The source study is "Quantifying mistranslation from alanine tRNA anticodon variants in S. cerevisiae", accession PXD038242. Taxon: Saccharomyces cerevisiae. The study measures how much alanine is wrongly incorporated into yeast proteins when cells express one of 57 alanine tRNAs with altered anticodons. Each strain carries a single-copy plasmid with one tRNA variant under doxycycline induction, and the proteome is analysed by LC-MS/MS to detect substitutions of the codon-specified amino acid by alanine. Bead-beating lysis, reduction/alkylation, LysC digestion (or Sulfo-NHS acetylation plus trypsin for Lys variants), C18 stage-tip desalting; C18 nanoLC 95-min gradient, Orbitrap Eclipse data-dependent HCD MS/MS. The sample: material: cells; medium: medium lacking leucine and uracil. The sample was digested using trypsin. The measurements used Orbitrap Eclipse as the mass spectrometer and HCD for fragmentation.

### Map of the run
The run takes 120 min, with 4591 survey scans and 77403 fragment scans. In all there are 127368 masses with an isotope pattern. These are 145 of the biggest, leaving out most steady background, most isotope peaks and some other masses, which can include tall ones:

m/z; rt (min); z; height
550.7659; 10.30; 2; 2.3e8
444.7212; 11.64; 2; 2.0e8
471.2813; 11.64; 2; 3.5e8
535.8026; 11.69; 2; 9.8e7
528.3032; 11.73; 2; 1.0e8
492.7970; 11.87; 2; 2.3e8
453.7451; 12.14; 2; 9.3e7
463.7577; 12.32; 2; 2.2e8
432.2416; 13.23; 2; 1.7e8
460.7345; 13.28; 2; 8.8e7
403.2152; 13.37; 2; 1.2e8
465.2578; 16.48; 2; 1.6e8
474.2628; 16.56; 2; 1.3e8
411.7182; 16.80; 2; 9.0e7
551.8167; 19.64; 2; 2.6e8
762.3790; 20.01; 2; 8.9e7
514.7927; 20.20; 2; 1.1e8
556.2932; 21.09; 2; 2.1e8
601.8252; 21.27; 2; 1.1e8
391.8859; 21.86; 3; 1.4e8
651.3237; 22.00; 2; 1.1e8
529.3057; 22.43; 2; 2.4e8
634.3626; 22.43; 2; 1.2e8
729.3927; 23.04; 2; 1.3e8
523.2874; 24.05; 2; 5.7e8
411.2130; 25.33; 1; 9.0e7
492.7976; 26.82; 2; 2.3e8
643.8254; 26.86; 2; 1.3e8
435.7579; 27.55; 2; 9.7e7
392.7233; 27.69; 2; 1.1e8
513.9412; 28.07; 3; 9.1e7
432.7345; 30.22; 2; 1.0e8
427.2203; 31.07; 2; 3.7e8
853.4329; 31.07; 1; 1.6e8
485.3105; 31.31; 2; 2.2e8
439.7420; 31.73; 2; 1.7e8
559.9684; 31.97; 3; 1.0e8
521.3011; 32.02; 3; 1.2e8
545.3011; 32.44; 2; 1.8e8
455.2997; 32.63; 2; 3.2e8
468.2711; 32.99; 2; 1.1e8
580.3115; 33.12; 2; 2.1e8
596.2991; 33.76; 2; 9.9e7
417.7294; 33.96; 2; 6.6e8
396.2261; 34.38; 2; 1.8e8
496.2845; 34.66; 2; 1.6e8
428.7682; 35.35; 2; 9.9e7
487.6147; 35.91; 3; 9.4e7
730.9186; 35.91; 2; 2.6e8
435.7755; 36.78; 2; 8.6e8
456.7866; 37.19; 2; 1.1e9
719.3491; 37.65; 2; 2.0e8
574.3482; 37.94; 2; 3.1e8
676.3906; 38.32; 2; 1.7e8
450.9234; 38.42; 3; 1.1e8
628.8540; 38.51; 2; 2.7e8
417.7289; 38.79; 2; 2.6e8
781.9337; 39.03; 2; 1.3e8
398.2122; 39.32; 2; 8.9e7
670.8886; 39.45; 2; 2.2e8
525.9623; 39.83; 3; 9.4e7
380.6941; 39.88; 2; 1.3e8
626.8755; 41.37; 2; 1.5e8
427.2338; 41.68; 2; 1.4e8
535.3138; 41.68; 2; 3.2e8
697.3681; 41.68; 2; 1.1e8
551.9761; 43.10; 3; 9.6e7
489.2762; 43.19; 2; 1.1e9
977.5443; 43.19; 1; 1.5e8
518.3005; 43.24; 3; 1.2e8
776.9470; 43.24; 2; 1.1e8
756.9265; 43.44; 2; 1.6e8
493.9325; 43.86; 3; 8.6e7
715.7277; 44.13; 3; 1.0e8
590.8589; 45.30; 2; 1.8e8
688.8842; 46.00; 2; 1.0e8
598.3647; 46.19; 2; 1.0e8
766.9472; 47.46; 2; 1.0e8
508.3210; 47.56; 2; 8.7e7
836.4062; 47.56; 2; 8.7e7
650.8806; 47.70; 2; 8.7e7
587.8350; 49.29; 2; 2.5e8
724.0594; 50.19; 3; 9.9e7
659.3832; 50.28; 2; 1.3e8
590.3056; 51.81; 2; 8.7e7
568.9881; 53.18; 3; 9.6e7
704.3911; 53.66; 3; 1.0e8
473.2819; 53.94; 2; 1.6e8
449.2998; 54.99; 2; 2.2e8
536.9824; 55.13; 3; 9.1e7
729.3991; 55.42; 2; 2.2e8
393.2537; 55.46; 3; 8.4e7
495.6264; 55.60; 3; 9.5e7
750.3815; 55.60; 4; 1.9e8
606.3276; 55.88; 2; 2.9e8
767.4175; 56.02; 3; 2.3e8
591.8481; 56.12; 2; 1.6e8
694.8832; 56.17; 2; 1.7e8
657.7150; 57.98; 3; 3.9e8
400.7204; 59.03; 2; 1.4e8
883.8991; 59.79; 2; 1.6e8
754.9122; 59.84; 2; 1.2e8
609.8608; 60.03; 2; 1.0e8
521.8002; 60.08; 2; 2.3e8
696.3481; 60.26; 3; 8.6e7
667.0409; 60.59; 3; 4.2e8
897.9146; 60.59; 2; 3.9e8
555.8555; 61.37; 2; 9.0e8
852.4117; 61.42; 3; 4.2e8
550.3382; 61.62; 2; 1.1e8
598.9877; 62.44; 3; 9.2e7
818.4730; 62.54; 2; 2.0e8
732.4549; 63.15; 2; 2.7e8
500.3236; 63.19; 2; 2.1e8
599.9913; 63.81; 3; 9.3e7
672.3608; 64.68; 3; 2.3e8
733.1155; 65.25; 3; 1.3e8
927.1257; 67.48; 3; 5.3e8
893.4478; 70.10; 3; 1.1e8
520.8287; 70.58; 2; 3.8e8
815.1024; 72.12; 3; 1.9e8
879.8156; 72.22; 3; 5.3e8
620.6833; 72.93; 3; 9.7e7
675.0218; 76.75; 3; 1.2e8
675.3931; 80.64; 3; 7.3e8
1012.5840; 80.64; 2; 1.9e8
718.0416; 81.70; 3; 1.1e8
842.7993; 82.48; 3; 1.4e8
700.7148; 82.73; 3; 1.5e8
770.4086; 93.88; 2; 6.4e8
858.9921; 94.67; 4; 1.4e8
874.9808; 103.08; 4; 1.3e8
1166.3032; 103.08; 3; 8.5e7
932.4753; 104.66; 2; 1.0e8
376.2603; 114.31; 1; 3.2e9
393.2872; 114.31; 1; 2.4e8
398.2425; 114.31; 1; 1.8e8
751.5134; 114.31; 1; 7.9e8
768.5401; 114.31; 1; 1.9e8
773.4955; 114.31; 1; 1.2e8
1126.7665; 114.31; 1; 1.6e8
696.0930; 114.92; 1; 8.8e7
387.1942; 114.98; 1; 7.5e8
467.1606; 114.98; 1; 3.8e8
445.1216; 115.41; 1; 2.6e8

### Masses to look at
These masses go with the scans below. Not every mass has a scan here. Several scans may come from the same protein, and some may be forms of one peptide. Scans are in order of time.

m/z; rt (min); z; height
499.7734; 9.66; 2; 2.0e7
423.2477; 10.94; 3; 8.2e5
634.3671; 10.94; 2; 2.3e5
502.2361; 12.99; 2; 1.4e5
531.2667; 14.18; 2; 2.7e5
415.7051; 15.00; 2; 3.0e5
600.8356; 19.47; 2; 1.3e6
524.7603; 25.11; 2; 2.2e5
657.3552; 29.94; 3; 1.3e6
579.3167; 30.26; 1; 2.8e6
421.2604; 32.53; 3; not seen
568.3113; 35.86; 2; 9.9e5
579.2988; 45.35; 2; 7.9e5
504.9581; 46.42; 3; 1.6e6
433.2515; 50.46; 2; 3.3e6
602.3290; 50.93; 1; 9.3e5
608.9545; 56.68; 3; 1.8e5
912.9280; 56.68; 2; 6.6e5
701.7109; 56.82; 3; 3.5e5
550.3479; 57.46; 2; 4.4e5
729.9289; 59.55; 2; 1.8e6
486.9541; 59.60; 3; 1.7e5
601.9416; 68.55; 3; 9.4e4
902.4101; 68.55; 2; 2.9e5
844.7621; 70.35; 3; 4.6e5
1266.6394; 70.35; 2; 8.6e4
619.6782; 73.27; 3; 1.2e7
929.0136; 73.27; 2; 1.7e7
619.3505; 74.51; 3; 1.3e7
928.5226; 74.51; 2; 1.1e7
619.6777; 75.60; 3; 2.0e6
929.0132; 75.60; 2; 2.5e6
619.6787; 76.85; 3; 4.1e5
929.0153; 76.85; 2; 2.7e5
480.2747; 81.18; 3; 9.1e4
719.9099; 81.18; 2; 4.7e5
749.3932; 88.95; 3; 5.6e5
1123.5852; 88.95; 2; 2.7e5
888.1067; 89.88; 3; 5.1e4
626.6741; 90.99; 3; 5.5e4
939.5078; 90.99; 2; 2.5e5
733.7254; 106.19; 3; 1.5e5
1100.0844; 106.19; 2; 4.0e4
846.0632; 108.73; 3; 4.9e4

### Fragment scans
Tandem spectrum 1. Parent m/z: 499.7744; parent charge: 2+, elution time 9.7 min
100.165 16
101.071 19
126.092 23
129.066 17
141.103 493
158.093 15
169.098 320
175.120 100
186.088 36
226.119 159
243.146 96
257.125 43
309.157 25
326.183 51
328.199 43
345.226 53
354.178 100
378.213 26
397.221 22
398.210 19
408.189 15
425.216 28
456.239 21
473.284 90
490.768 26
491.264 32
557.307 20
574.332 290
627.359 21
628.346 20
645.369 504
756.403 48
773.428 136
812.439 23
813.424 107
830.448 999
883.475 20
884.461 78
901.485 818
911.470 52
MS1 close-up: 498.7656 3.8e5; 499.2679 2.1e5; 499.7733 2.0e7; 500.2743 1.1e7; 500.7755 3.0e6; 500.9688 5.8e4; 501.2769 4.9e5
Peptide: PAGQATQK[Acetyl]R
Match confidence: 0.99
Alternative assignments: none close
Protein: Large ribosomal subunit protein uL4A (RPL4A, P10664) (or a close relative)
Ions assigned:
y(7)	830.448
y(8)	901.485
y(5)	645.369
a(2)	141.103
b(2)	169.098
y(4)	574.332
b(3)	226.119
y(6)	773.428
y(7)-NH3	813.424
b(4)	354.178
y(1)	175.120
y(3)	473.284
y(8)-NH3	884.461
y(2)	345.226
a(4)	326.183
y(6)-NH3	756.403
y(2)-NH3	328.199
internal AGQ	257.125
internal GQ	186.088
p-NH3++	491.264
b(5)	425.216
p-H2O++	490.768
y(6)-H2O++	378.213
Imm-K(ac)-NH3	126.092
y(7)-H2O	812.439
a(5)	397.221
y(5)-H2O	627.359
y(5)-NH3	628.346
y(4)-NH3	557.307
y(8)-H2O	883.475
Imm-Q	101.071
internal AG	129.066
b(5)-NH3	408.189
y(1)-NH3	158.093

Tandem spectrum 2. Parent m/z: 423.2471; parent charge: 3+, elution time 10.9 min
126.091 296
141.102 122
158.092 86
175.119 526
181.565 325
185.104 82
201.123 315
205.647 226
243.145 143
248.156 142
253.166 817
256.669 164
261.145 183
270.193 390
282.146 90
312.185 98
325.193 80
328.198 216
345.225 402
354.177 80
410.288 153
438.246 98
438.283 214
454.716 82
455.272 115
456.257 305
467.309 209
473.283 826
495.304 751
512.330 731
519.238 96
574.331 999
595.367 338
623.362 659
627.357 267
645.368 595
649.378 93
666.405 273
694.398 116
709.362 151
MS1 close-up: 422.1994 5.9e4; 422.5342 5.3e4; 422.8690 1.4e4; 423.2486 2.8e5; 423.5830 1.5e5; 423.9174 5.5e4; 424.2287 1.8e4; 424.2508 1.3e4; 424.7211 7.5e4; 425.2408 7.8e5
Relative to scan 1, the neutral mass is about 269.19 Da heavier. Shared peaks include scan 1's y(1), y(2), y(3), y(4) and y(5). Shifted by that mass: scan 1's b(2) to 438.283 (b(4) here), b(3) to 495.304 (b(5) here), b(4) to 623.362 (b(6) here), b(5) to 694.398 (b(7) here).
Peptide: IRPAGQATQK[Acetyl]R
Match confidence: 0.99
Alternative assignments: none close
Protein: Large ribosomal subunit protein uL4A (RPL4A, P10664) (or a close relative)
Ions assigned:
y(4)	574.331
y(3)	473.283
b(2)-NH3	253.166
b(5)	495.304
b(6)	623.362
y(5)	645.368
y(1)	175.119
y(2)	345.225
b(2)	270.193
a(6)	595.367
y(3)-NH3	456.257
Imm-K(ac)-NH3	126.091
a(7)	666.405
y(5)-H2O	627.357
y(2)-NH3	328.198
b(4)	438.283
a(5)	467.309
a(4)	410.288
b(5)++	248.156
b(7)	694.398
y(3)-H2O	455.272
b(6)++	312.185
y(1)-NH3	158.092
internal PAGQ	354.177

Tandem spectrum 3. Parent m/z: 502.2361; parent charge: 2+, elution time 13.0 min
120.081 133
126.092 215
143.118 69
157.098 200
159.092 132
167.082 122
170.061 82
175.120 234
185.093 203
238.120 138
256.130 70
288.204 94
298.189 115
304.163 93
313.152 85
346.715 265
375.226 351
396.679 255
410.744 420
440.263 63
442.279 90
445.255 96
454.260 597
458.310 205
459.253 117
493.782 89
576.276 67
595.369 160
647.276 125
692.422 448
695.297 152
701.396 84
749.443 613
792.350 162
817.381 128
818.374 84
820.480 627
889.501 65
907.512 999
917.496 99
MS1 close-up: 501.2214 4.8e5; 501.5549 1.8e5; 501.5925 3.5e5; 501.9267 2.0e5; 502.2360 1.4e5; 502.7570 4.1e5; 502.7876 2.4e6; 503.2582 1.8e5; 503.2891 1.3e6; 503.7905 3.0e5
Peptide: WK[Acetyl]NNDER
Match confidence: 0.80
Alternative assignments: none close
Protein: Nonsense-mediated mRNA decay protein 5 (NMD5, P46970), if the peptide is right
Ions assigned:
y(1)	175.120
Imm-K(ac)-NH3	126.092
Imm-W	159.092
y(6)	817.381
y(5)	647.276
y(2)	304.163
Imm-K(ac)	143.118

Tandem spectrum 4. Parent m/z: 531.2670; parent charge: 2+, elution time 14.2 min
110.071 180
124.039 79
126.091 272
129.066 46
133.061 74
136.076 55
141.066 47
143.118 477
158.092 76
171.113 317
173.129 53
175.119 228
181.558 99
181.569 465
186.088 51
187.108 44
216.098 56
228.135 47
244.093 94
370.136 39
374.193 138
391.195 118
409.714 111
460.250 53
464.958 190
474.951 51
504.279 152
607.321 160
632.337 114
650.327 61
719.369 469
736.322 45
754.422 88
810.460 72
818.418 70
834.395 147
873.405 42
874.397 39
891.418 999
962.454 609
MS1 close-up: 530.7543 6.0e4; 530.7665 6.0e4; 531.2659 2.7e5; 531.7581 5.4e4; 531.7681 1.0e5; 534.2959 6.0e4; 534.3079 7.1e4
Peptide: VAGDSQLSER
Match confidence: 0.99
Alternative assignments: none close
Protein: MAP kinase kinase MKK2/SSP33 (MKK2, P32491)
Ions assigned:
y(8)	891.418
y(9)	962.454
a(2)	143.118
y(6)	719.369
b(2)	171.113
y(1)	175.119
y(4)	504.279
y(7)	834.395
y(3)	391.195
y(5)	632.337
internal AGD	244.093
y(1)-NH3	158.092
internal SQ	216.098
b(3)	228.135
internal AG	129.066
y(8)-H2O	873.405
y(8)-NH3	874.397

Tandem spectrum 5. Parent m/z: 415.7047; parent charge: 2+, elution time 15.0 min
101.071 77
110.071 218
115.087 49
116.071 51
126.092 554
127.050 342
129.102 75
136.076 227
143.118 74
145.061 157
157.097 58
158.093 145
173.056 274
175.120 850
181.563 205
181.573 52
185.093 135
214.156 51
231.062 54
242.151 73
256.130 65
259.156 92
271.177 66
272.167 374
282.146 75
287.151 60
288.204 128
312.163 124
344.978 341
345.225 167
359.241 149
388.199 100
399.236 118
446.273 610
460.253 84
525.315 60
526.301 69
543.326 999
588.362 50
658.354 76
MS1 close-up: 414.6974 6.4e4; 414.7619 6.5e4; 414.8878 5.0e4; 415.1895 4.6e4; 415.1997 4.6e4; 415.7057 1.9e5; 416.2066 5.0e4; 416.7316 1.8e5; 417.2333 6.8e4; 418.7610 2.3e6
Peptide: GDDPSALR
Match confidence: 0.99
Alternative assignments: none close
Protein: Suppressor of glycerol defect protein 1 (SGD1, Q06132)
Ions assigned:
y(5)	543.326
y(1)	175.120
y(4)	446.273
y(5)++	272.167
b(2)	173.056
a(2)	145.061
y(3)	359.241
y(1)-NH3	158.093
internal PS	185.093
y(2)	288.204
y(6)	658.354
y(5)-NH3	526.301
y(2)-NH3	271.177
internal PSA	256.130
y(5)-H2O	525.315
internal PS-CO	157.097
internal DD	231.062

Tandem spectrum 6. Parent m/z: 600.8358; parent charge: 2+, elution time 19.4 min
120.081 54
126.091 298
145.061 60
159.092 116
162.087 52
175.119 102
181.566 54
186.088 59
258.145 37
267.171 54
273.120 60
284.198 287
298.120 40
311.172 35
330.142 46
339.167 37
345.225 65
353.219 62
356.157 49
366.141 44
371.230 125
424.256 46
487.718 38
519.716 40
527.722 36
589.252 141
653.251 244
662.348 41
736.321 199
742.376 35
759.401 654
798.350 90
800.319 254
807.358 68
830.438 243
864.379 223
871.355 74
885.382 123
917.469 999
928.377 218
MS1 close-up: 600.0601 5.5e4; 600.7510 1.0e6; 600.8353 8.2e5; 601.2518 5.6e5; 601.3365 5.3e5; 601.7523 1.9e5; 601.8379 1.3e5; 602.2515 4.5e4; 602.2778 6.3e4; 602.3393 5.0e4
Peptide: LK[Acetyl]SAPTSEK[Acetyl]R
Match confidence: 0.90
Alternative assignments: none close
Protein: Suppressor of glycerol defect protein 1 (SGD1, Q06132)
Ions assigned:
y(8)	917.469
y(6)	759.401
Imm-K(ac)-NH3	126.091
b(2)	284.198
y(7)	830.438
b(3)	371.230
y(1)	175.119
y(2)	345.225
b(3)-H2O	353.219
b(2)-NH3	267.171
b(4)-H2O	424.256
y(5)	662.348
internal K[Acetyl]S	258.145
y(6)-NH3	742.376

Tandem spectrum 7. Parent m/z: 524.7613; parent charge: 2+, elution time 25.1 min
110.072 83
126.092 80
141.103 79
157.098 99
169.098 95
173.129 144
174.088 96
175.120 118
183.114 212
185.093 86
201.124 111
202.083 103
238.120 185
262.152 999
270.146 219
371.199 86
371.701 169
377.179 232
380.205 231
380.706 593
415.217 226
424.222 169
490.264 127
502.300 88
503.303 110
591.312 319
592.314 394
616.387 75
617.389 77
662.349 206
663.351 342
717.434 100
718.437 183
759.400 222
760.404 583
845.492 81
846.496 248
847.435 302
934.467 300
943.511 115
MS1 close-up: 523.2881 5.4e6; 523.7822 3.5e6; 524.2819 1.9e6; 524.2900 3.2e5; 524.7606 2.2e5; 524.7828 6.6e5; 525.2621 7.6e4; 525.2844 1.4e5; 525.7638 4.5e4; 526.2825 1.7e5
Peptide: no reliable match

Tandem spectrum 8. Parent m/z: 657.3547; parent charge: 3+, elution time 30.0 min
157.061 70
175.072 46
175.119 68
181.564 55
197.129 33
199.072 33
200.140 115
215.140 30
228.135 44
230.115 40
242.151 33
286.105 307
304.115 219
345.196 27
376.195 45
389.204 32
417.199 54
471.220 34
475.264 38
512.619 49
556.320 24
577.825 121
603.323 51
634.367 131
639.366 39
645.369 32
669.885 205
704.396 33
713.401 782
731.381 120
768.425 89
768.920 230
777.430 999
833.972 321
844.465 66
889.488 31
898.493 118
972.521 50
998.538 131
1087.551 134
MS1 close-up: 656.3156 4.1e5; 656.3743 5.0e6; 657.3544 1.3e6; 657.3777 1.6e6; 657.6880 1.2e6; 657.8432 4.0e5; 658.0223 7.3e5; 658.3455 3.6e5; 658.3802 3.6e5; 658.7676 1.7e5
Relative to scan 2, this peptide measures about 702.32 Da heavier. Shared peaks include scan 2's y(1) and y(5). Shifted by that mass: scan 2's b(2) to 972.521 (b(9) here).
Peptide: SSEIQSAIRPAGQATQK[Acetyl]R
Match confidence: 0.98
Alternative assignments: none close
Protein: Large ribosomal subunit protein uL4A (RPL4A, P10664) (or a close relative)
Ions assigned:
y(14)++	777.430
y(13)++	713.401
y(15)++	833.972
b(3)-H2O	286.105
y(14)-NH3++	768.920
b(3)	304.115
y(12)++	669.885
y(11)++	634.367
y(9)	998.538
y(10)++	577.825
y(16)++	898.493
y(14)-H2O++	768.425
b(2)-H2O	157.061
y(1)	175.119
b(4)	417.199
b(9)	972.521
b(2)	175.072
internal TQ	230.115
y(13)-H2O++	704.396
internal IQ	242.151
y(5)	645.369
a(4)	389.204
y(16)-H2O++	889.488
y(4)-H2O	556.320

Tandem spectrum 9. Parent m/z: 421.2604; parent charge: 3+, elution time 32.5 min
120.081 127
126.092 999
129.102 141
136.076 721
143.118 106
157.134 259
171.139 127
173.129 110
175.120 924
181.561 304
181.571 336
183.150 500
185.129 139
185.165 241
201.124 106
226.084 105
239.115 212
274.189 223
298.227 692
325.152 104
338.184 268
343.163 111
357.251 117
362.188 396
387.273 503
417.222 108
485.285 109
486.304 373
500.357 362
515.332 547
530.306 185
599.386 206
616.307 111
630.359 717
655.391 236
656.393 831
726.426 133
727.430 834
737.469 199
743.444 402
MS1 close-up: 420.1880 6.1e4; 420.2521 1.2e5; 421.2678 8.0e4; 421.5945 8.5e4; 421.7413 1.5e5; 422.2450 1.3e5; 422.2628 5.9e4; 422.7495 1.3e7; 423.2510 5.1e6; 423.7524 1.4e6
Peptide: no confident match

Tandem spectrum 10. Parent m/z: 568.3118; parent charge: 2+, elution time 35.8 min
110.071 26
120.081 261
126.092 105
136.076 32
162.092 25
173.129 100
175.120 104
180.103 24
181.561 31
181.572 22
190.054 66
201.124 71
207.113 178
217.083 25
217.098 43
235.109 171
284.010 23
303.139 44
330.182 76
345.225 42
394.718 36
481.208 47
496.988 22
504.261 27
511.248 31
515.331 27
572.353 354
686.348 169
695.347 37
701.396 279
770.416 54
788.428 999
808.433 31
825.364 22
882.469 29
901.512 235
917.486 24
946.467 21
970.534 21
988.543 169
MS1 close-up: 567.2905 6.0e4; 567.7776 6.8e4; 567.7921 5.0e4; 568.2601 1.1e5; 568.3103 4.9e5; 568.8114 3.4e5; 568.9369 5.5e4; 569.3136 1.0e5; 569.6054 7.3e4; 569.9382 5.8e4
Peptide: FSISEGK[Acetyl]K[Acetyl]R
Match confidence: 0.90
Alternative assignments: none close
Protein: Suppressor of glycerol defect protein 1 (SGD1, Q06132)
Ions assigned:
y(6)	788.428
y(4)	572.353
y(5)	701.396
Imm-F	120.081
y(7)	901.512
a(2)	207.113
b(2)	235.109
y(8)	988.543
Imm-K(ac)-NH3	126.092
y(1)	175.120
internal SI-CO	173.129
b(3)-H2O	330.182
internal SI	201.124
y(6)-H2O	770.416
b(2)-H2O	217.098
y(2)	345.225
y(6)++	394.718
y(3)	515.331
internal SE	217.083
y(8)-H2O	970.534

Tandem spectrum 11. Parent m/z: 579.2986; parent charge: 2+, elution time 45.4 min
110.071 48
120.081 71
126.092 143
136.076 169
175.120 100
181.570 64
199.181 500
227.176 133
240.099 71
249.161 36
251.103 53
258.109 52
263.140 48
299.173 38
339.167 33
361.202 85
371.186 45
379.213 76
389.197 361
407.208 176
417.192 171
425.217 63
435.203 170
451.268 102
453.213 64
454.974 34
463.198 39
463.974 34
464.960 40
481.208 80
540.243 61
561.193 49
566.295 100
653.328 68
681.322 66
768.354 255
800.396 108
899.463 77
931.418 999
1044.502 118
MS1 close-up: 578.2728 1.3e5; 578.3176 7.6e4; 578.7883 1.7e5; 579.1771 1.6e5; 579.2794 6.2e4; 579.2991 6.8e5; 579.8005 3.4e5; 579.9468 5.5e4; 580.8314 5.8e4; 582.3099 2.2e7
Peptide: IIYSDDYLR
Match confidence: 0.99
Alternative assignments: none close
Protein: Suppressor of glycerol defect protein 1 (SGD1, Q06132)
Ions assigned:
y(7)	931.418
a(2)	199.181
y(6)	768.354
Imm-Y	136.076
b(2)	227.176
y(8)	1044.502
y(3)	451.268
y(1)	175.120
y(4)	566.295
y(5)	681.322
internal YS	251.103
Likely also present: EQVFLDSYR [z=2] - b(2) 258.109, y(3) 425.217, y(4) 540.243, y(5) 653.328, y(6) 800.396, y(7) 899.463

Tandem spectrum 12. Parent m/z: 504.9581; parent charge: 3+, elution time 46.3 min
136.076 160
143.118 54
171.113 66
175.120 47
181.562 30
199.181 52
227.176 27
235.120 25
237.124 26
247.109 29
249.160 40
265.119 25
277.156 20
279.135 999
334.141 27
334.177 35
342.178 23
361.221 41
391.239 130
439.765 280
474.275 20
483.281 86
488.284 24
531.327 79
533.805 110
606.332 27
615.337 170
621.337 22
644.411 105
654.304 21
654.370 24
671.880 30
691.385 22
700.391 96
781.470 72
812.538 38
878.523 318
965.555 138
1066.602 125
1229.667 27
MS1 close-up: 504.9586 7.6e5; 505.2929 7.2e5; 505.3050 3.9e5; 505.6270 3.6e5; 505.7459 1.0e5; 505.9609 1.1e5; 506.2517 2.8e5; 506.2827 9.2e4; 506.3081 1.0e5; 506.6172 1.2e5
Peptide: IGLYTSPHLK[Acetyl]SVR
Match confidence: 0.99
Alternative assignments: none close
Protein: Folylpolyglutamate synthase (MET7, Q08645)
Ions assigned:
y(7)	878.523
y(7)++	439.765
y(10)++	615.337
Imm-Y	136.076
y(8)	965.555
y(6)++	391.239
y(9)	1066.602
y(9)++	533.805
y(5)	644.411
y(12)++	700.391
y(8)++	483.281
y(4)	531.327
y(6)	781.470
b(2)	171.113
a(2)	143.118
y(1)	175.120
y(3)	361.221
internal LY-CO	249.160
internal GLY	334.177
y(11)++	671.880
internal YT-H2O	247.109
y(10)-H2O++	606.332
y(10)	1229.667
internal YT-CO	237.124
internal PH	235.120
internal YT	265.119
y(12)-H2O++	691.385
internal LY	277.156
y(8)-H2O++	474.275

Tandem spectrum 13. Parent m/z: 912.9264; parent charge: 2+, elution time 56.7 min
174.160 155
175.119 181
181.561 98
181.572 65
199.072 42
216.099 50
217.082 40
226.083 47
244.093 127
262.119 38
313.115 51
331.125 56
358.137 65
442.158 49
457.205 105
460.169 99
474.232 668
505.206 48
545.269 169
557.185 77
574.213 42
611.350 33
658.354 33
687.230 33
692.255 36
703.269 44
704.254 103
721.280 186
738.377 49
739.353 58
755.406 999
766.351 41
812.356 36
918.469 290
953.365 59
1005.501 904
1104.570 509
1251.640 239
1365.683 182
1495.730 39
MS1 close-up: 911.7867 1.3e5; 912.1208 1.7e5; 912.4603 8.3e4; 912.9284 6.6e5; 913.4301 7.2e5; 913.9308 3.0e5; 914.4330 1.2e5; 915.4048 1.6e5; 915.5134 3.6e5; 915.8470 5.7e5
Peptide: DTNENFVSYPLAPSDR
Match confidence: 0.99
Alternative assignments: none close
Protein: Suppressor of glycerol defect protein 1 (SGD1, Q06132)
Ions assigned:
y(7)	755.406
y(9)	1005.501
y(4)	474.232
y(10)	1104.570
y(8)	918.469
y(11)	1251.640
b(6)	721.280
y(12)	1365.683
y(1)	175.119
y(5)	545.269
internal NE	244.093
y(4)-NH3	457.205
b(6)-NH3	704.254
b(4)	460.169
b(5)-NH3	557.185
internal NEN	358.137
y(13)-NH3++	739.353
b(3)	331.125
b(3)-H2O	313.115
internal TN	216.099
y(7)-NH3	738.377
b(4)-H2O	442.158
internal NENF	505.206
internal NE-H2O	226.083
b(6)-H2O	703.269
b(2)-H2O	199.072
b(5)	574.213
b(2)	217.082
internal NF	262.119
y(6)	658.354

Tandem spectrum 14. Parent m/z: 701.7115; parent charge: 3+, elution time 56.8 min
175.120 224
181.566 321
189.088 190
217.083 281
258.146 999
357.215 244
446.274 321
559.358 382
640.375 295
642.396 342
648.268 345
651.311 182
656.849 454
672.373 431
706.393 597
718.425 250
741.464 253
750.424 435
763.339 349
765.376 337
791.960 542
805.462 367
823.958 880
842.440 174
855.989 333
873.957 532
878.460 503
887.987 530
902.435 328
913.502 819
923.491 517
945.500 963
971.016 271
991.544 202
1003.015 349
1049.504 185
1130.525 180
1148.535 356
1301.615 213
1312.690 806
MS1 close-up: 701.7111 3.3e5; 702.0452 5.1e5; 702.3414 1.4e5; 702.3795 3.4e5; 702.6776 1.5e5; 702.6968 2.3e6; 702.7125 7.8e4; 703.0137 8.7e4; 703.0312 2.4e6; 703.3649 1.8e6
Peptide: SK[Acetyl]VGYTLPSHIISTSDVTR
Match confidence: 0.90
Alternative assignments: none close
Protein: Large ribosomal subunit protein uL4A (RPL4A, P10664) (or a close relative)
Ions assigned:
b(2)	258.146
y(12)	1312.690
y(16)++	873.957
y(17)++	923.491
y(8)	878.460
y(12)++	656.849
y(7)	765.376
b(3)	357.215
y(1)	175.120
y(9)	991.544

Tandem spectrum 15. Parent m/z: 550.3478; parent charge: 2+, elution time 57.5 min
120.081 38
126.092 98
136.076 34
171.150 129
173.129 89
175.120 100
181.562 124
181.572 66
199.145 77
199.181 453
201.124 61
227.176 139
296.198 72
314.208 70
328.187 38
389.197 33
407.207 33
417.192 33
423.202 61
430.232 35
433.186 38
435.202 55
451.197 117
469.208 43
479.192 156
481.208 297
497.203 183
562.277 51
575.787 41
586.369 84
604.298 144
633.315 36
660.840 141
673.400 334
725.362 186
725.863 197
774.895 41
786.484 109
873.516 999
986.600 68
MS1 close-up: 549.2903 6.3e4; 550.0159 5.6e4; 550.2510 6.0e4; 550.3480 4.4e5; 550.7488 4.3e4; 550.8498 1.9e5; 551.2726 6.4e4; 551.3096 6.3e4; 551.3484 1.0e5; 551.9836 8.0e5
Peptide: IISISGQLIR
Match confidence: 0.99
Alternative assignments: none close
Protein: Suppressor of glycerol defect protein 1 (SGD1, Q06132)
Ions assigned:
y(8)	873.516
a(2)	199.181
y(6)	673.400
b(2)	227.176
y(7)	786.484
y(1)	175.120
internal IS-CO	173.129
y(5)	586.369
b(3)-H2O	296.198
b(3)	314.208
y(9)	986.600
internal IS	201.124

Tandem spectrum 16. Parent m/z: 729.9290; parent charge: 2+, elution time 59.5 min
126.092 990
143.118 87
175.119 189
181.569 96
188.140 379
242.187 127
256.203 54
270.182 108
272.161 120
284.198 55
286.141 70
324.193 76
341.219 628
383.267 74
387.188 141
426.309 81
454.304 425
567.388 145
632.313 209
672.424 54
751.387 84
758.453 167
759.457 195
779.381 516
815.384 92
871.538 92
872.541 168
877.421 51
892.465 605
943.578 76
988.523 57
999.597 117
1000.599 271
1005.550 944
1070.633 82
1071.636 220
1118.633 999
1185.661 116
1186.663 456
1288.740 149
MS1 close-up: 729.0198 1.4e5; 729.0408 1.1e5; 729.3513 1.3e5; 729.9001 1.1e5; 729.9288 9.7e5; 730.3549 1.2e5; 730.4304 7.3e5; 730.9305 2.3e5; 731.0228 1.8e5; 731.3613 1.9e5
Peptide: K[Acetyl]K[Acetyl]ILLFNQQSR
Match confidence: 0.90
Alternative assignments: none close
Protein: Folylpolyglutamate synthase (MET7, Q08645)
Ions assigned:
y(9)	1118.633
Imm-K(ac)-NH3	126.092
y(8)	1005.550
b(2)	341.219
y(7)	892.465
y(6)	779.381
b(3)	454.304
y(5)	632.313
y(1)	175.119
y(10)	1288.740
b(4)	567.388
a(1)	143.118
a(3)	426.309
b(2)-NH3	324.193
y(8)-NH3	988.523
internal K[Acetyl]I	284.198
internal K[Acetyl]I-CO	256.203

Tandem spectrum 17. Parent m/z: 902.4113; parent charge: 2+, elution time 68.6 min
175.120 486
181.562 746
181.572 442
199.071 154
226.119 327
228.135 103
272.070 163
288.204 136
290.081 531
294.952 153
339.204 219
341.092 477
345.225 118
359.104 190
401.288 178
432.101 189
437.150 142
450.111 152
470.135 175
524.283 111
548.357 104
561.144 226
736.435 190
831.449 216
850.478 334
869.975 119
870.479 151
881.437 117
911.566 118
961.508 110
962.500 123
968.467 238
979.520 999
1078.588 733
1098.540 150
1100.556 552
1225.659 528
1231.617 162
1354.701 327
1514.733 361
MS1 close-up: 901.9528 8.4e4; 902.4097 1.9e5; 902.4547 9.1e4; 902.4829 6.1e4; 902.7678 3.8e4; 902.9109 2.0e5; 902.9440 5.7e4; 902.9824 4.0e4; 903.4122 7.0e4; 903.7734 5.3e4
Peptide: EC[Carbamidomethyl]C[Carbamidomethyl]EFVENSTFLLR
Match confidence: 0.99
Alternative assignments: none close
Protein: Nonsense-mediated mRNA decay protein 5 (NMD5, P46970)
Ions assigned:
y(8)	979.520
y(9)	1078.588
b(2)	290.081
y(10)	1225.659
y(1)	175.120
y(12)	1514.733
y(7)	850.478
y(11)	1354.701
b(4)-H2O	561.144
y(6)	736.435
b(3)-H2O	432.101
y(3)	401.288
b(2)-H2O	272.070
b(3)	450.111
internal C[Carbamidomethyl]EF	437.150
y(2)	288.204
y(8)-NH3	962.500
y(8)-H2O	961.508
y(4)	548.357

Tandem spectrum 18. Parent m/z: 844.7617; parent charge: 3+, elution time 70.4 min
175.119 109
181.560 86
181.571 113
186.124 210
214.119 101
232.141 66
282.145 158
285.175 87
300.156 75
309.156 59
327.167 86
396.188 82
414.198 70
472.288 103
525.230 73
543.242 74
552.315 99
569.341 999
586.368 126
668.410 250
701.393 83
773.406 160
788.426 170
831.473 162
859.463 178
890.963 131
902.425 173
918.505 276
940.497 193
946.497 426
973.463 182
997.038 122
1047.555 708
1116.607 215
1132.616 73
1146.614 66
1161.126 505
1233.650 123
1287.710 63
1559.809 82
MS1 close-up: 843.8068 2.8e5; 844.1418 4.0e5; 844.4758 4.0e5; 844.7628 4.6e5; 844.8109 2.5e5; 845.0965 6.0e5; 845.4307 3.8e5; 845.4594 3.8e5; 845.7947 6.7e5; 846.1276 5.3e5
Peptide: EK[Acetyl]ENPYVAPTQSVESYVPPSLR
Match confidence: 0.90
Alternative assignments: [Acetyl]-EKENPYVAPTQSVESYVPPSLR (confidence 0.05)
Too few site-determining ions to place the modification firmly.
Protein: Suppressor of glycerol defect protein 1 (SGD1, Q06132)
Ions assigned (top candidate):
y(5)	569.341
y(9)	1047.555
y(8)	918.505
y(6)	668.410
b(8)	973.463
b(7)	902.425
y(7)	831.473
b(2)-H2O	282.145
y(11)	1233.650
y(1)	175.119
y(4)	472.288
y(5)-NH3	552.315
y(5)++	285.175
internal PTQ	327.167
internal K[Acetyl]EN-H2O	396.188
y(14)	1559.809
b(2)	300.156
b(4)	543.242
b(4)-H2O	525.230
internal K[Acetyl]EN	414.198
y(10)	1146.614
internal PTQ-H2O	309.156

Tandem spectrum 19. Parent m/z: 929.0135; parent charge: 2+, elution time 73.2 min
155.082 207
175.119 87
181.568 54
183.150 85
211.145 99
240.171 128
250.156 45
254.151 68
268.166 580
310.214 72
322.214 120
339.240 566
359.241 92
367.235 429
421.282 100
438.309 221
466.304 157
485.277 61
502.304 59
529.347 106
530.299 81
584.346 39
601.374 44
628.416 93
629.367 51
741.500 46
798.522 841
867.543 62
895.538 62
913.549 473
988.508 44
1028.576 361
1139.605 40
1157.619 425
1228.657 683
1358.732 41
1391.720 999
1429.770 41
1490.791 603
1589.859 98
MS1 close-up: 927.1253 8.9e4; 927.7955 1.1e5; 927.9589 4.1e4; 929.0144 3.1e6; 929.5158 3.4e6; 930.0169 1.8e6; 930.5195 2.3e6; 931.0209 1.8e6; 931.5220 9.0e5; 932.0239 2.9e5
Peptide: GPLVVYAEDNGIVK[Carbamyl]ALR
Match confidence: 0.85
Alternative assignments: none close
Protein: Large ribosomal subunit protein uL4A (RPL4A, P10664) (or a close relative)
Ions assigned:
y(12)	1391.720
y(11)	1228.657
y(13)	1490.791
b(3)	268.166
a(4)	339.240
y(8)	913.549
b(4)	367.235
y(10)	1157.619
y(9)	1028.576
a(5)	438.309
b(2)	155.082
b(5)	466.304
a(3)	240.171
internal PL	211.145
y(14)	1589.859
y(3)	359.241
y(1)	175.119
internal PL-CO	183.150
internal PLV	310.214
b(6)	629.367
b(3)-H2O	250.156
a(6)	601.374
y(10)-H2O	1139.605

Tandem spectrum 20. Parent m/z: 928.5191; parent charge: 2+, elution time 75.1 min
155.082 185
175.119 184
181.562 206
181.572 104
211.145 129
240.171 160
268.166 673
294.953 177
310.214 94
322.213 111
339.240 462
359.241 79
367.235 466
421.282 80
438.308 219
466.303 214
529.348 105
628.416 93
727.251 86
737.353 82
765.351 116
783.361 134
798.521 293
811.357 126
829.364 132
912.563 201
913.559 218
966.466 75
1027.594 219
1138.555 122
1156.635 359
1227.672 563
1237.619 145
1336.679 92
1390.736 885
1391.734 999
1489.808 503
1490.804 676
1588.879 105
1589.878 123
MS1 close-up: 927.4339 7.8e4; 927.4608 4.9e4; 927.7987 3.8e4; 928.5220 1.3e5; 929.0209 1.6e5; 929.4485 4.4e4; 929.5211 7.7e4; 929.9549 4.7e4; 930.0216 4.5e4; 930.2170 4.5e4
Relative to scan 19, this peptide measures about 0.99 Da lighter. Shared peaks include that scan's b(2), b(3), b(4), b(5), y(1) and y(3). Shifted by that mass: scan 19's y(8) to 912.563, y(9) to 1027.594, y(10) to 1156.635, y(11) to 1227.672, y(12) to 1390.736.
Peptide: GPLVVYAEDNGIVK[Acetyl]ALR
Match confidence: 0.99
Alternative assignments: none close
Protein: Large ribosomal subunit protein uL4A (RPL4A, P10664) (or a close relative)
Ions assigned:
y(12) isotope	1391.734
y(12)	1390.736
y(13) isotope	1490.804
b(3)	268.166
y(11)	1227.672
y(13)	1489.808
b(4)	367.235
a(4)	339.240
y(10)	1156.635
y(7)	798.521
a(5)	438.308
y(9)	1027.594
y(8) isotope	913.559
b(5)	466.303
y(8)	912.563
b(2)	155.082
y(1)	175.119
a(3)	240.171
internal PL	211.145
y(14) isotope	1589.878
y(14)	1588.879
y(4)	529.348
internal PLV	310.214
y(5)	628.416
y(3)	359.241

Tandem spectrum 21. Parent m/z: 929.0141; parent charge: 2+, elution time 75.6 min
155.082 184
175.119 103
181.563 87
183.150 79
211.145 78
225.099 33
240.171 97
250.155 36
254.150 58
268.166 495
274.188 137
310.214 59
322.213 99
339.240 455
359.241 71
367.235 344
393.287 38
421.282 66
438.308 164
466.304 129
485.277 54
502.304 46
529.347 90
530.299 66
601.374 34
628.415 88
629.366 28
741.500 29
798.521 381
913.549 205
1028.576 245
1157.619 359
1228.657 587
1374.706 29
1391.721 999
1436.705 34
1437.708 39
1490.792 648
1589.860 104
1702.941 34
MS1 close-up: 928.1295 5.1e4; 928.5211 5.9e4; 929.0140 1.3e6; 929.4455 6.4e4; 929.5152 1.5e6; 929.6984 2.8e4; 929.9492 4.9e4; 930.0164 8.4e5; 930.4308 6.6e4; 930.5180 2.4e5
Same precursor as scan 19, but 2 min later. Recurring here: scan 19's y(3), y(8), y(9), y(10), y(11), y(12), y(13) and y(14).
Peptide: GPLVVYAEDNGIVK[Carbamyl]ALR
Match confidence: 0.85
Alternative assignments: none close
Protein: Large ribosomal subunit protein uL4A (RPL4A, P10664) (or a close relative)
Ions assigned:
y(12)	1391.721
y(13)	1490.792
y(11)	1228.657
b(3)	268.166
a(4)	339.240
y(10)	1157.619
b(4)	367.235
y(9)	1028.576
y(8)	913.549
b(2)	155.082
a(5)	438.308
b(5)	466.304
y(14)	1589.860
y(1)	175.119
a(3)	240.171
internal PL-CO	183.150
internal PL	211.145
y(3)	359.241
internal PLV	310.214
b(3)-H2O	250.155
y(15)	1702.941
y(12)-NH3	1374.706
b(6)	629.366

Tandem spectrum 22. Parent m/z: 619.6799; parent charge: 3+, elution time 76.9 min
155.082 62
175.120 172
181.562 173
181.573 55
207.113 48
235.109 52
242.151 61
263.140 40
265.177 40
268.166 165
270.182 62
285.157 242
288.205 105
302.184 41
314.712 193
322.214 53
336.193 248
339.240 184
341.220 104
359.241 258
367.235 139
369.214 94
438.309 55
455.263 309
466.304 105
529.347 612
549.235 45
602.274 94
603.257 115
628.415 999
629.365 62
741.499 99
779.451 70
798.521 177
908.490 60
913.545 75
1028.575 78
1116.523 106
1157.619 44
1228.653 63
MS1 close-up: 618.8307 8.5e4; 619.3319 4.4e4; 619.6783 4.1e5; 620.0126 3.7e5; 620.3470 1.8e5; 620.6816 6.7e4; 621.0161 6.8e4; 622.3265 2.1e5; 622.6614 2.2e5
The same neutral mass as scan 21, in a different charge state. The peaks in common include that scan's b(4), b(5), b(6), y(1), y(3), y(9), y(10) and y(11).
Peptide: GPLVVYAEDNGIVK[Carbamyl]ALR
Match confidence: 0.90
Alternative assignments: none close
Protein: Large ribosomal subunit protein uL4A (RPL4A, P10664) (or a close relative)
Ions assigned:
y(3)	359.241
internal NGI	285.157
a(4)	339.240
y(1)	175.120
b(3)	268.166
b(4)	367.235
y(2)	288.205
b(5)	466.304
y(9)	1028.575
y(11)	1228.653
b(6)	629.365
internal GIV	270.182
b(2)	155.082
a(5)	438.309
y(10)	1157.619

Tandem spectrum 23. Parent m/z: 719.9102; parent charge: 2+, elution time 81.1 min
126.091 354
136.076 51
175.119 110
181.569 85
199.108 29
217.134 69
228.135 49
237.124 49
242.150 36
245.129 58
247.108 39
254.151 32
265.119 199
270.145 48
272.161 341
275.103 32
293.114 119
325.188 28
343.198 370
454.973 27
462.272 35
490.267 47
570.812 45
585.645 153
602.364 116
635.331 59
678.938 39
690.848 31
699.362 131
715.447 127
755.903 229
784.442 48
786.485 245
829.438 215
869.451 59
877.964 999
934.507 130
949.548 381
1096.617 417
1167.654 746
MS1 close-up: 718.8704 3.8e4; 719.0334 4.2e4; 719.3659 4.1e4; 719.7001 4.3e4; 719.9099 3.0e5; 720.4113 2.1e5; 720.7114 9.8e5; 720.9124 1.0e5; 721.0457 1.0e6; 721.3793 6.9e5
Peptide: TK[Acetyl]AFYALSNLIR
Match confidence: 0.95
Alternative assignments: none close
Protein: Hsp70 nucleotide exchange factor FES1 (FES1, P38260)
Ions assigned:
y(10)	1167.654
y(9)	1096.617
y(8)	949.548
b(3)	343.198
Imm-K(ac)-NH3	126.091
b(2)	272.161
y(7)	786.485
y(6)	715.447
y(5)	602.364
y(1)	175.119
Imm-Y	136.076
internal NL	228.135
b(4)	490.267
internal K[Acetyl]A	242.150
a(4)	462.272
b(2)-H2O	254.151
b(3)-H2O	325.188

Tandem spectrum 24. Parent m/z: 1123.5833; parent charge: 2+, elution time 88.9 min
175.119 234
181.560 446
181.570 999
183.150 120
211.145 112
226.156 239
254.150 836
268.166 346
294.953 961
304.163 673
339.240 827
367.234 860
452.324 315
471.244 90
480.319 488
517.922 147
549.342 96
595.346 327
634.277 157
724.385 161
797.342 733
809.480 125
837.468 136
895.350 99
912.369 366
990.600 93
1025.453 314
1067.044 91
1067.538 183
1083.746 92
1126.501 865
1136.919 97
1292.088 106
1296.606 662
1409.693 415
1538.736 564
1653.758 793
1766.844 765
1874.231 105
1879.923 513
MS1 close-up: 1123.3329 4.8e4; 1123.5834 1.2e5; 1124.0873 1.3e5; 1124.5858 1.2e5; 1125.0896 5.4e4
Peptide: IPGVILDELK[Acetyl]TLDYSQDER
Match confidence: 0.99
Alternative assignments: none close
Protein: Suppressor of glycerol defect protein 1 (SGD1, Q06132)
Ions assigned:
y(9)	1126.501
b(4)	367.234
internal PGV	254.150
a(4)	339.240
y(13)	1653.758
y(14)	1766.844
y(6)	797.342
y(2)	304.163
y(10)	1296.606
y(12)	1538.736
y(15)	1879.923
b(5)	480.319
y(11)	1409.693
y(7)	912.369
b(3)	268.166
internal PGVILD	595.346
a(5)	452.324
y(8)	1025.453
y(1)	175.119
y(18)++ isotope	1067.538
y(5)	634.277
b(8)	837.468
a(8)	809.480
a(2)	183.150
b(2)	211.145
y(7)-NH3	895.350
y(18)++	1067.044
internal ILDE	471.244

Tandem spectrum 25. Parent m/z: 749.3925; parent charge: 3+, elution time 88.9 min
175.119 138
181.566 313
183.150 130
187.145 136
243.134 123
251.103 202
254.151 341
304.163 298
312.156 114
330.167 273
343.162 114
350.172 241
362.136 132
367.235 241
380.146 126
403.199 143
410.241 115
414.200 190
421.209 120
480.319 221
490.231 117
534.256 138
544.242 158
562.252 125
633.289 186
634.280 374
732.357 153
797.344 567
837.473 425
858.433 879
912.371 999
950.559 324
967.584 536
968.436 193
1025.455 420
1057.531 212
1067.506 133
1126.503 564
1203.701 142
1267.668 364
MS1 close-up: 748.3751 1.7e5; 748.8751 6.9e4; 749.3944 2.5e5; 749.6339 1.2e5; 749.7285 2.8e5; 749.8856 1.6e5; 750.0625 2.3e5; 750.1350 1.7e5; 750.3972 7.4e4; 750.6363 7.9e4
The same neutral mass as scan 24, at another charge and at about the same time. Shared peaks include that scan's b(8), y(1), y(2), y(5), y(6), y(7), y(8) and y(9).
Peptide: IPGVILDELK[Acetyl]TLDYSQDER
Match confidence: 0.99
Alternative assignments: none close
Protein: Suppressor of glycerol defect protein 1 (SGD1, Q06132)
Ions assigned:
y(7)	912.371
y(6)	797.344
y(9)	1126.503
b(8)	837.473
y(8)	1025.455
y(5)	634.280
internal PGV	254.151
b(9)	950.559
y(2)	304.163
internal TLD	330.167
b(4)	367.235
b(5)	480.319
internal YS	251.103
b(11)-H2O	1203.701
y(1)	175.119
a(2)	183.150
internal EL	243.134
internal TLD-H2O	312.156

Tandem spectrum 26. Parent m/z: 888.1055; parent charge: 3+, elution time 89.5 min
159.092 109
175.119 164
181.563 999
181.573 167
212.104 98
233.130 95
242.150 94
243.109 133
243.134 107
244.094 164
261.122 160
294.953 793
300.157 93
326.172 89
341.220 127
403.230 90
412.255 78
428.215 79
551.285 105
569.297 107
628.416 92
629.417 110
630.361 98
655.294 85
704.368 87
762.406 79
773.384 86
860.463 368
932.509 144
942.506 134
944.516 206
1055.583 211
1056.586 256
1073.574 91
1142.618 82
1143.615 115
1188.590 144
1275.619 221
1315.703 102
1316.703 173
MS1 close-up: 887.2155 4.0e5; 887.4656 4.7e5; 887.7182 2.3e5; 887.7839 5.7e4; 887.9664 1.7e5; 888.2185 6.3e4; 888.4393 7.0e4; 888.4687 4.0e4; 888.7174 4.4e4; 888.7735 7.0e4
Peptide: K[Acetyl]DGVIESTIEC[Carbamidomethyl]LSDESNLNIIDR
Match confidence: 0.90
Alternative assignments: none close
Protein: Hsp70 nucleotide exchange factor FES1 (FES1, P38260)
Ions assigned:
y(11)	1275.619
y(8)	944.516
y(1)	175.119
y(10)	1188.590
y(5)	630.361
y(9)	1073.574
y(3)	403.230
b(8)-NH3++	428.215

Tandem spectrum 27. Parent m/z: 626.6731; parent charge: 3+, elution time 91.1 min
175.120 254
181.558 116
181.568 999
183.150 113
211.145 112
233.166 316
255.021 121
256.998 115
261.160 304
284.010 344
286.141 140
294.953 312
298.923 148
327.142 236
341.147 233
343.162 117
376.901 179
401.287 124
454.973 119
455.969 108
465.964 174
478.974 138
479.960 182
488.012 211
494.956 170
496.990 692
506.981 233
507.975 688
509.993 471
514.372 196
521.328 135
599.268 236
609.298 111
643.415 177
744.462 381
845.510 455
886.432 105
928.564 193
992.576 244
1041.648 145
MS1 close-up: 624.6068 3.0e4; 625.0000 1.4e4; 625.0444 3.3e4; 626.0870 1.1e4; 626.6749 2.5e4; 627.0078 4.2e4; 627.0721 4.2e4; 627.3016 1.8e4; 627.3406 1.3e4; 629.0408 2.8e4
Peptide: IFVADPNEFTTELLLR
Match confidence: 0.99
Alternative assignments: none close
Protein: Suppressor of glycerol defect protein 1 (SGD1, Q06132)
Ions assigned:
y(7)	845.510
y(6)	744.462
a(2)	233.166
b(2)	261.160
y(1)	175.120
y(8)	992.576
internal PNE	341.147
y(4)	514.372
y(5)	643.415
internal VAD	286.141
y(3)	401.287
b(8)	886.432

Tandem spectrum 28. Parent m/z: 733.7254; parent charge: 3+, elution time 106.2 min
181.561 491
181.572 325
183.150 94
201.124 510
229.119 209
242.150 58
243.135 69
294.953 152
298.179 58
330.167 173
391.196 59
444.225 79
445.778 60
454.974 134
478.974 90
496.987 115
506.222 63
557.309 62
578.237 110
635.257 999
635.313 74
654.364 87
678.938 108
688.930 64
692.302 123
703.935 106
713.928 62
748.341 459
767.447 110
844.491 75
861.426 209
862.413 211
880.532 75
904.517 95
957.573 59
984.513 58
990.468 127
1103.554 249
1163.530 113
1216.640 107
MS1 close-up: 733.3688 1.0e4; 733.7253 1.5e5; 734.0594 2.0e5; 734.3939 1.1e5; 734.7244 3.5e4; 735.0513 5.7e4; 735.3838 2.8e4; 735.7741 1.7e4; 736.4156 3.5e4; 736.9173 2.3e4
Peptide: DITPISWK[Acetyl]ILELIGEC[Carbamidomethyl]NR
Match confidence: 0.99
Alternative assignments: none close
Protein: Nonsense-mediated mRNA decay protein 5 (NMD5, P46970)
Ions assigned:
y(5)	635.257
a(2)	201.124
y(6)	748.341
y(9)	1103.554
b(2)	229.119
y(7)	861.426
b(3)	330.167
y(8)	990.468
y(4)	578.237
internal PISWK[Acetyl]I	767.447
y(10)	1216.640
internal PISWK[Acetyl]	654.364
internal SWK[Acetyl]	444.225
internal LE	243.135
internal ISWK[Acetyl]	557.309
internal PIS	298.179

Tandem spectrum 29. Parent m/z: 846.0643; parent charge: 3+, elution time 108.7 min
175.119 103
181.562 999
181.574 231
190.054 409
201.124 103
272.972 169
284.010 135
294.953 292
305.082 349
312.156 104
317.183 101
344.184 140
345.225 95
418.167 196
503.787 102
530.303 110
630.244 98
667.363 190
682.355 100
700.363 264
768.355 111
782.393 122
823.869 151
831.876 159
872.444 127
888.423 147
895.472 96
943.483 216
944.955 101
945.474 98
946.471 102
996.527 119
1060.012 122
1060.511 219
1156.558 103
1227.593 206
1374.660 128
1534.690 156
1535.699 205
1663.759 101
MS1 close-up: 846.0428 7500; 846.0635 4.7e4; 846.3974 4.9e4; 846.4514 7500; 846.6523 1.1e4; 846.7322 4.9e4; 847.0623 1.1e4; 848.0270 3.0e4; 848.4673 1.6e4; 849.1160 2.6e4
Peptide: [Acetyl]-M[Oxidation]DITELLQC[Carbamidomethyl]FAC[Carbamidomethyl]TLDHNAAVR
Match confidence: 0.99
Alternative assignments: none close
Protein: Nonsense-mediated mRNA decay protein 5 (NMD5, P46970)
Ions assigned:
b(1)	190.054
b(2)	305.082
y(18)++ isotope	1060.511
y(11)	1227.593
y(13) isotope	1535.699
b(3)	418.167
y(6)	667.363
y(14)++	831.876
y(13)	1534.690
y(15)++	888.423
internal ITE	344.184
y(12)	1374.660
y(18)++	1060.012
y(7)	782.393
y(9)	996.527
y(5)	530.303
y(10)	1156.558
y(1)	175.119
y(16)++	944.955
b(5)-H2O	630.244
y(8)	895.472
y(3)	345.225

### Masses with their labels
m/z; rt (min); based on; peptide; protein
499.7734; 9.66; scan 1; PAGQATQK[Acetyl]R; RPL4A (or a close relative)
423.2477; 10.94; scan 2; IRPAGQATQK[Acetyl]R; RPL4A (or a close relative)
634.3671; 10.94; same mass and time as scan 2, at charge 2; IRPAGQATQK[Acetyl]R; RPL4A (or a close relative)
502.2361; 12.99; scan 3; WK[Acetyl]NNDER (uncertain); NMD5, if the peptide is right
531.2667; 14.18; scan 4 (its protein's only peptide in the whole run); VAGDSQLSER; MKK2 (rests on one peptide)
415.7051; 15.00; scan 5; GDDPSALR; SGD1
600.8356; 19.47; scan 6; LK[Acetyl]SAPTSEK[Acetyl]R; SGD1
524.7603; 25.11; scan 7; no label; -
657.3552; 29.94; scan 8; SSEIQSAIRPAGQATQK[Acetyl]R; RPL4A (or a close relative)
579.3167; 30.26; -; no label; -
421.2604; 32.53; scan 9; no label; -
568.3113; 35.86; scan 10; FSISEGK[Acetyl]K[Acetyl]R; SGD1
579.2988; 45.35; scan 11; IIYSDDYLR; SGD1
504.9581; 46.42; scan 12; IGLYTSPHLK[Acetyl]SVR; MET7
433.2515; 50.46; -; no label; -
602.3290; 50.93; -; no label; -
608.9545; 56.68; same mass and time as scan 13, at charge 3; DTNENFVSYPLAPSDR; SGD1
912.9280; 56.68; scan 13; DTNENFVSYPLAPSDR; SGD1
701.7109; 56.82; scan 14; SK[Acetyl]VGYTLPSHIISTSDVTR; RPL4A (or a close relative)
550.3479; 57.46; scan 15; IISISGQLIR; SGD1
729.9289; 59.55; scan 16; K[Acetyl]K[Acetyl]ILLFNQQSR; MET7
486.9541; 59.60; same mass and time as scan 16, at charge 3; K[Acetyl]K[Acetyl]ILLFNQQSR; MET7
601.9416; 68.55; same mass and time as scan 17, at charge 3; EC[Carbamidomethyl]C[Carbamidomethyl]EFVENSTFLLR; NMD5
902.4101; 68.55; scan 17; EC[Carbamidomethyl]C[Carbamidomethyl]EFVENSTFLLR; NMD5
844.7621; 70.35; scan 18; EK[Acetyl]ENPYVAPTQSVESYVPPSLR (site uncertain); SGD1
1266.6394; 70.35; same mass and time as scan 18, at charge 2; EK[Acetyl]ENPYVAPTQSVESYVPPSLR (site uncertain); SGD1
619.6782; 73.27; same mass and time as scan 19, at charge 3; GPLVVYAEDNGIVK[Carbamyl]ALR; RPL4A (or a close relative)
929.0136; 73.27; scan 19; GPLVVYAEDNGIVK[Carbamyl]ALR; RPL4A (or a close relative)
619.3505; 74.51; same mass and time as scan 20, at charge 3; GPLVVYAEDNGIVK[Acetyl]ALR; RPL4A (or a close relative)
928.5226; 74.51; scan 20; GPLVVYAEDNGIVK[Acetyl]ALR; RPL4A (or a close relative)
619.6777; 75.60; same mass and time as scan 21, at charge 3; GPLVVYAEDNGIVK[Carbamyl]ALR; RPL4A (or a close relative)
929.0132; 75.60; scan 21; GPLVVYAEDNGIVK[Carbamyl]ALR; RPL4A (or a close relative)
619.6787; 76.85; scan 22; GPLVVYAEDNGIVK[Carbamyl]ALR; RPL4A (or a close relative)
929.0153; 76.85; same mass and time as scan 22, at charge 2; GPLVVYAEDNGIVK[Carbamyl]ALR; RPL4A (or a close relative)
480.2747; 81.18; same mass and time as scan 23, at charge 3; TK[Acetyl]AFYALSNLIR; FES1
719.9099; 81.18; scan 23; TK[Acetyl]AFYALSNLIR; FES1
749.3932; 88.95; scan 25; IPGVILDELK[Acetyl]TLDYSQDER; SGD1
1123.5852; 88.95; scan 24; IPGVILDELK[Acetyl]TLDYSQDER; SGD1
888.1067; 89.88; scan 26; K[Acetyl]DGVIESTIEC[Carbamidomethyl]LSDESNLNIIDR; FES1
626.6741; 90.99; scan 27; IFVADPNEFTTELLLR; SGD1
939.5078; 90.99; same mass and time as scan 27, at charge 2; IFVADPNEFTTELLLR; SGD1
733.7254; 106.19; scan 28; DITPISWK[Acetyl]ILELIGEC[Carbamidomethyl]NR; NMD5
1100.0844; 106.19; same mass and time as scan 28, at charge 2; DITPISWK[Acetyl]ILELIGEC[Carbamidomethyl]NR; NMD5
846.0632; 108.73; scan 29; [Acetyl]-M[Oxidation]DITELLQC[Carbamidomethyl]FAC[Carbamidomethyl]TLDHNAAVR; NMD5

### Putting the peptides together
- Scans 1, 2, 8, 14, 19, 20, 21 and 22: 5 peptides of Large ribosomal subunit protein uL4A (RPL4A, P10664). These scans cover residues 204-220, 270-288 and 292-309 of its 362 residues. Each could also come from a close relative.
- Scans 5, 6, 10, 11, 13, 15, 18, 24, 25 and 27: 9 peptides of Suppressor of glycerol defect protein 1 (SGD1, Q06132). These scans cover residues 9-36, 72-81, 172-187, 298-319, 473-506 and 822-830 of its 899 residues.
- Scans 12 and 16: 2 peptides of Folylpolyglutamate synthase (MET7, Q08645). These scans cover residues 152-164 and 421-431 of its 548 residues.
- Scans 17, 28 and 29: 3 peptides of Nonsense-mediated mRNA decay protein 5 (NMD5, P46970). These scans cover residues 1-21 and 693-724 of its 1048 residues. Scan 3 may belong here too.
- Scans 23 and 26: 2 peptides of Hsp70 nucleotide exchange factor FES1 (FES1, P38260). These scans cover residues 150-161 and 219-241 of its 290 residues.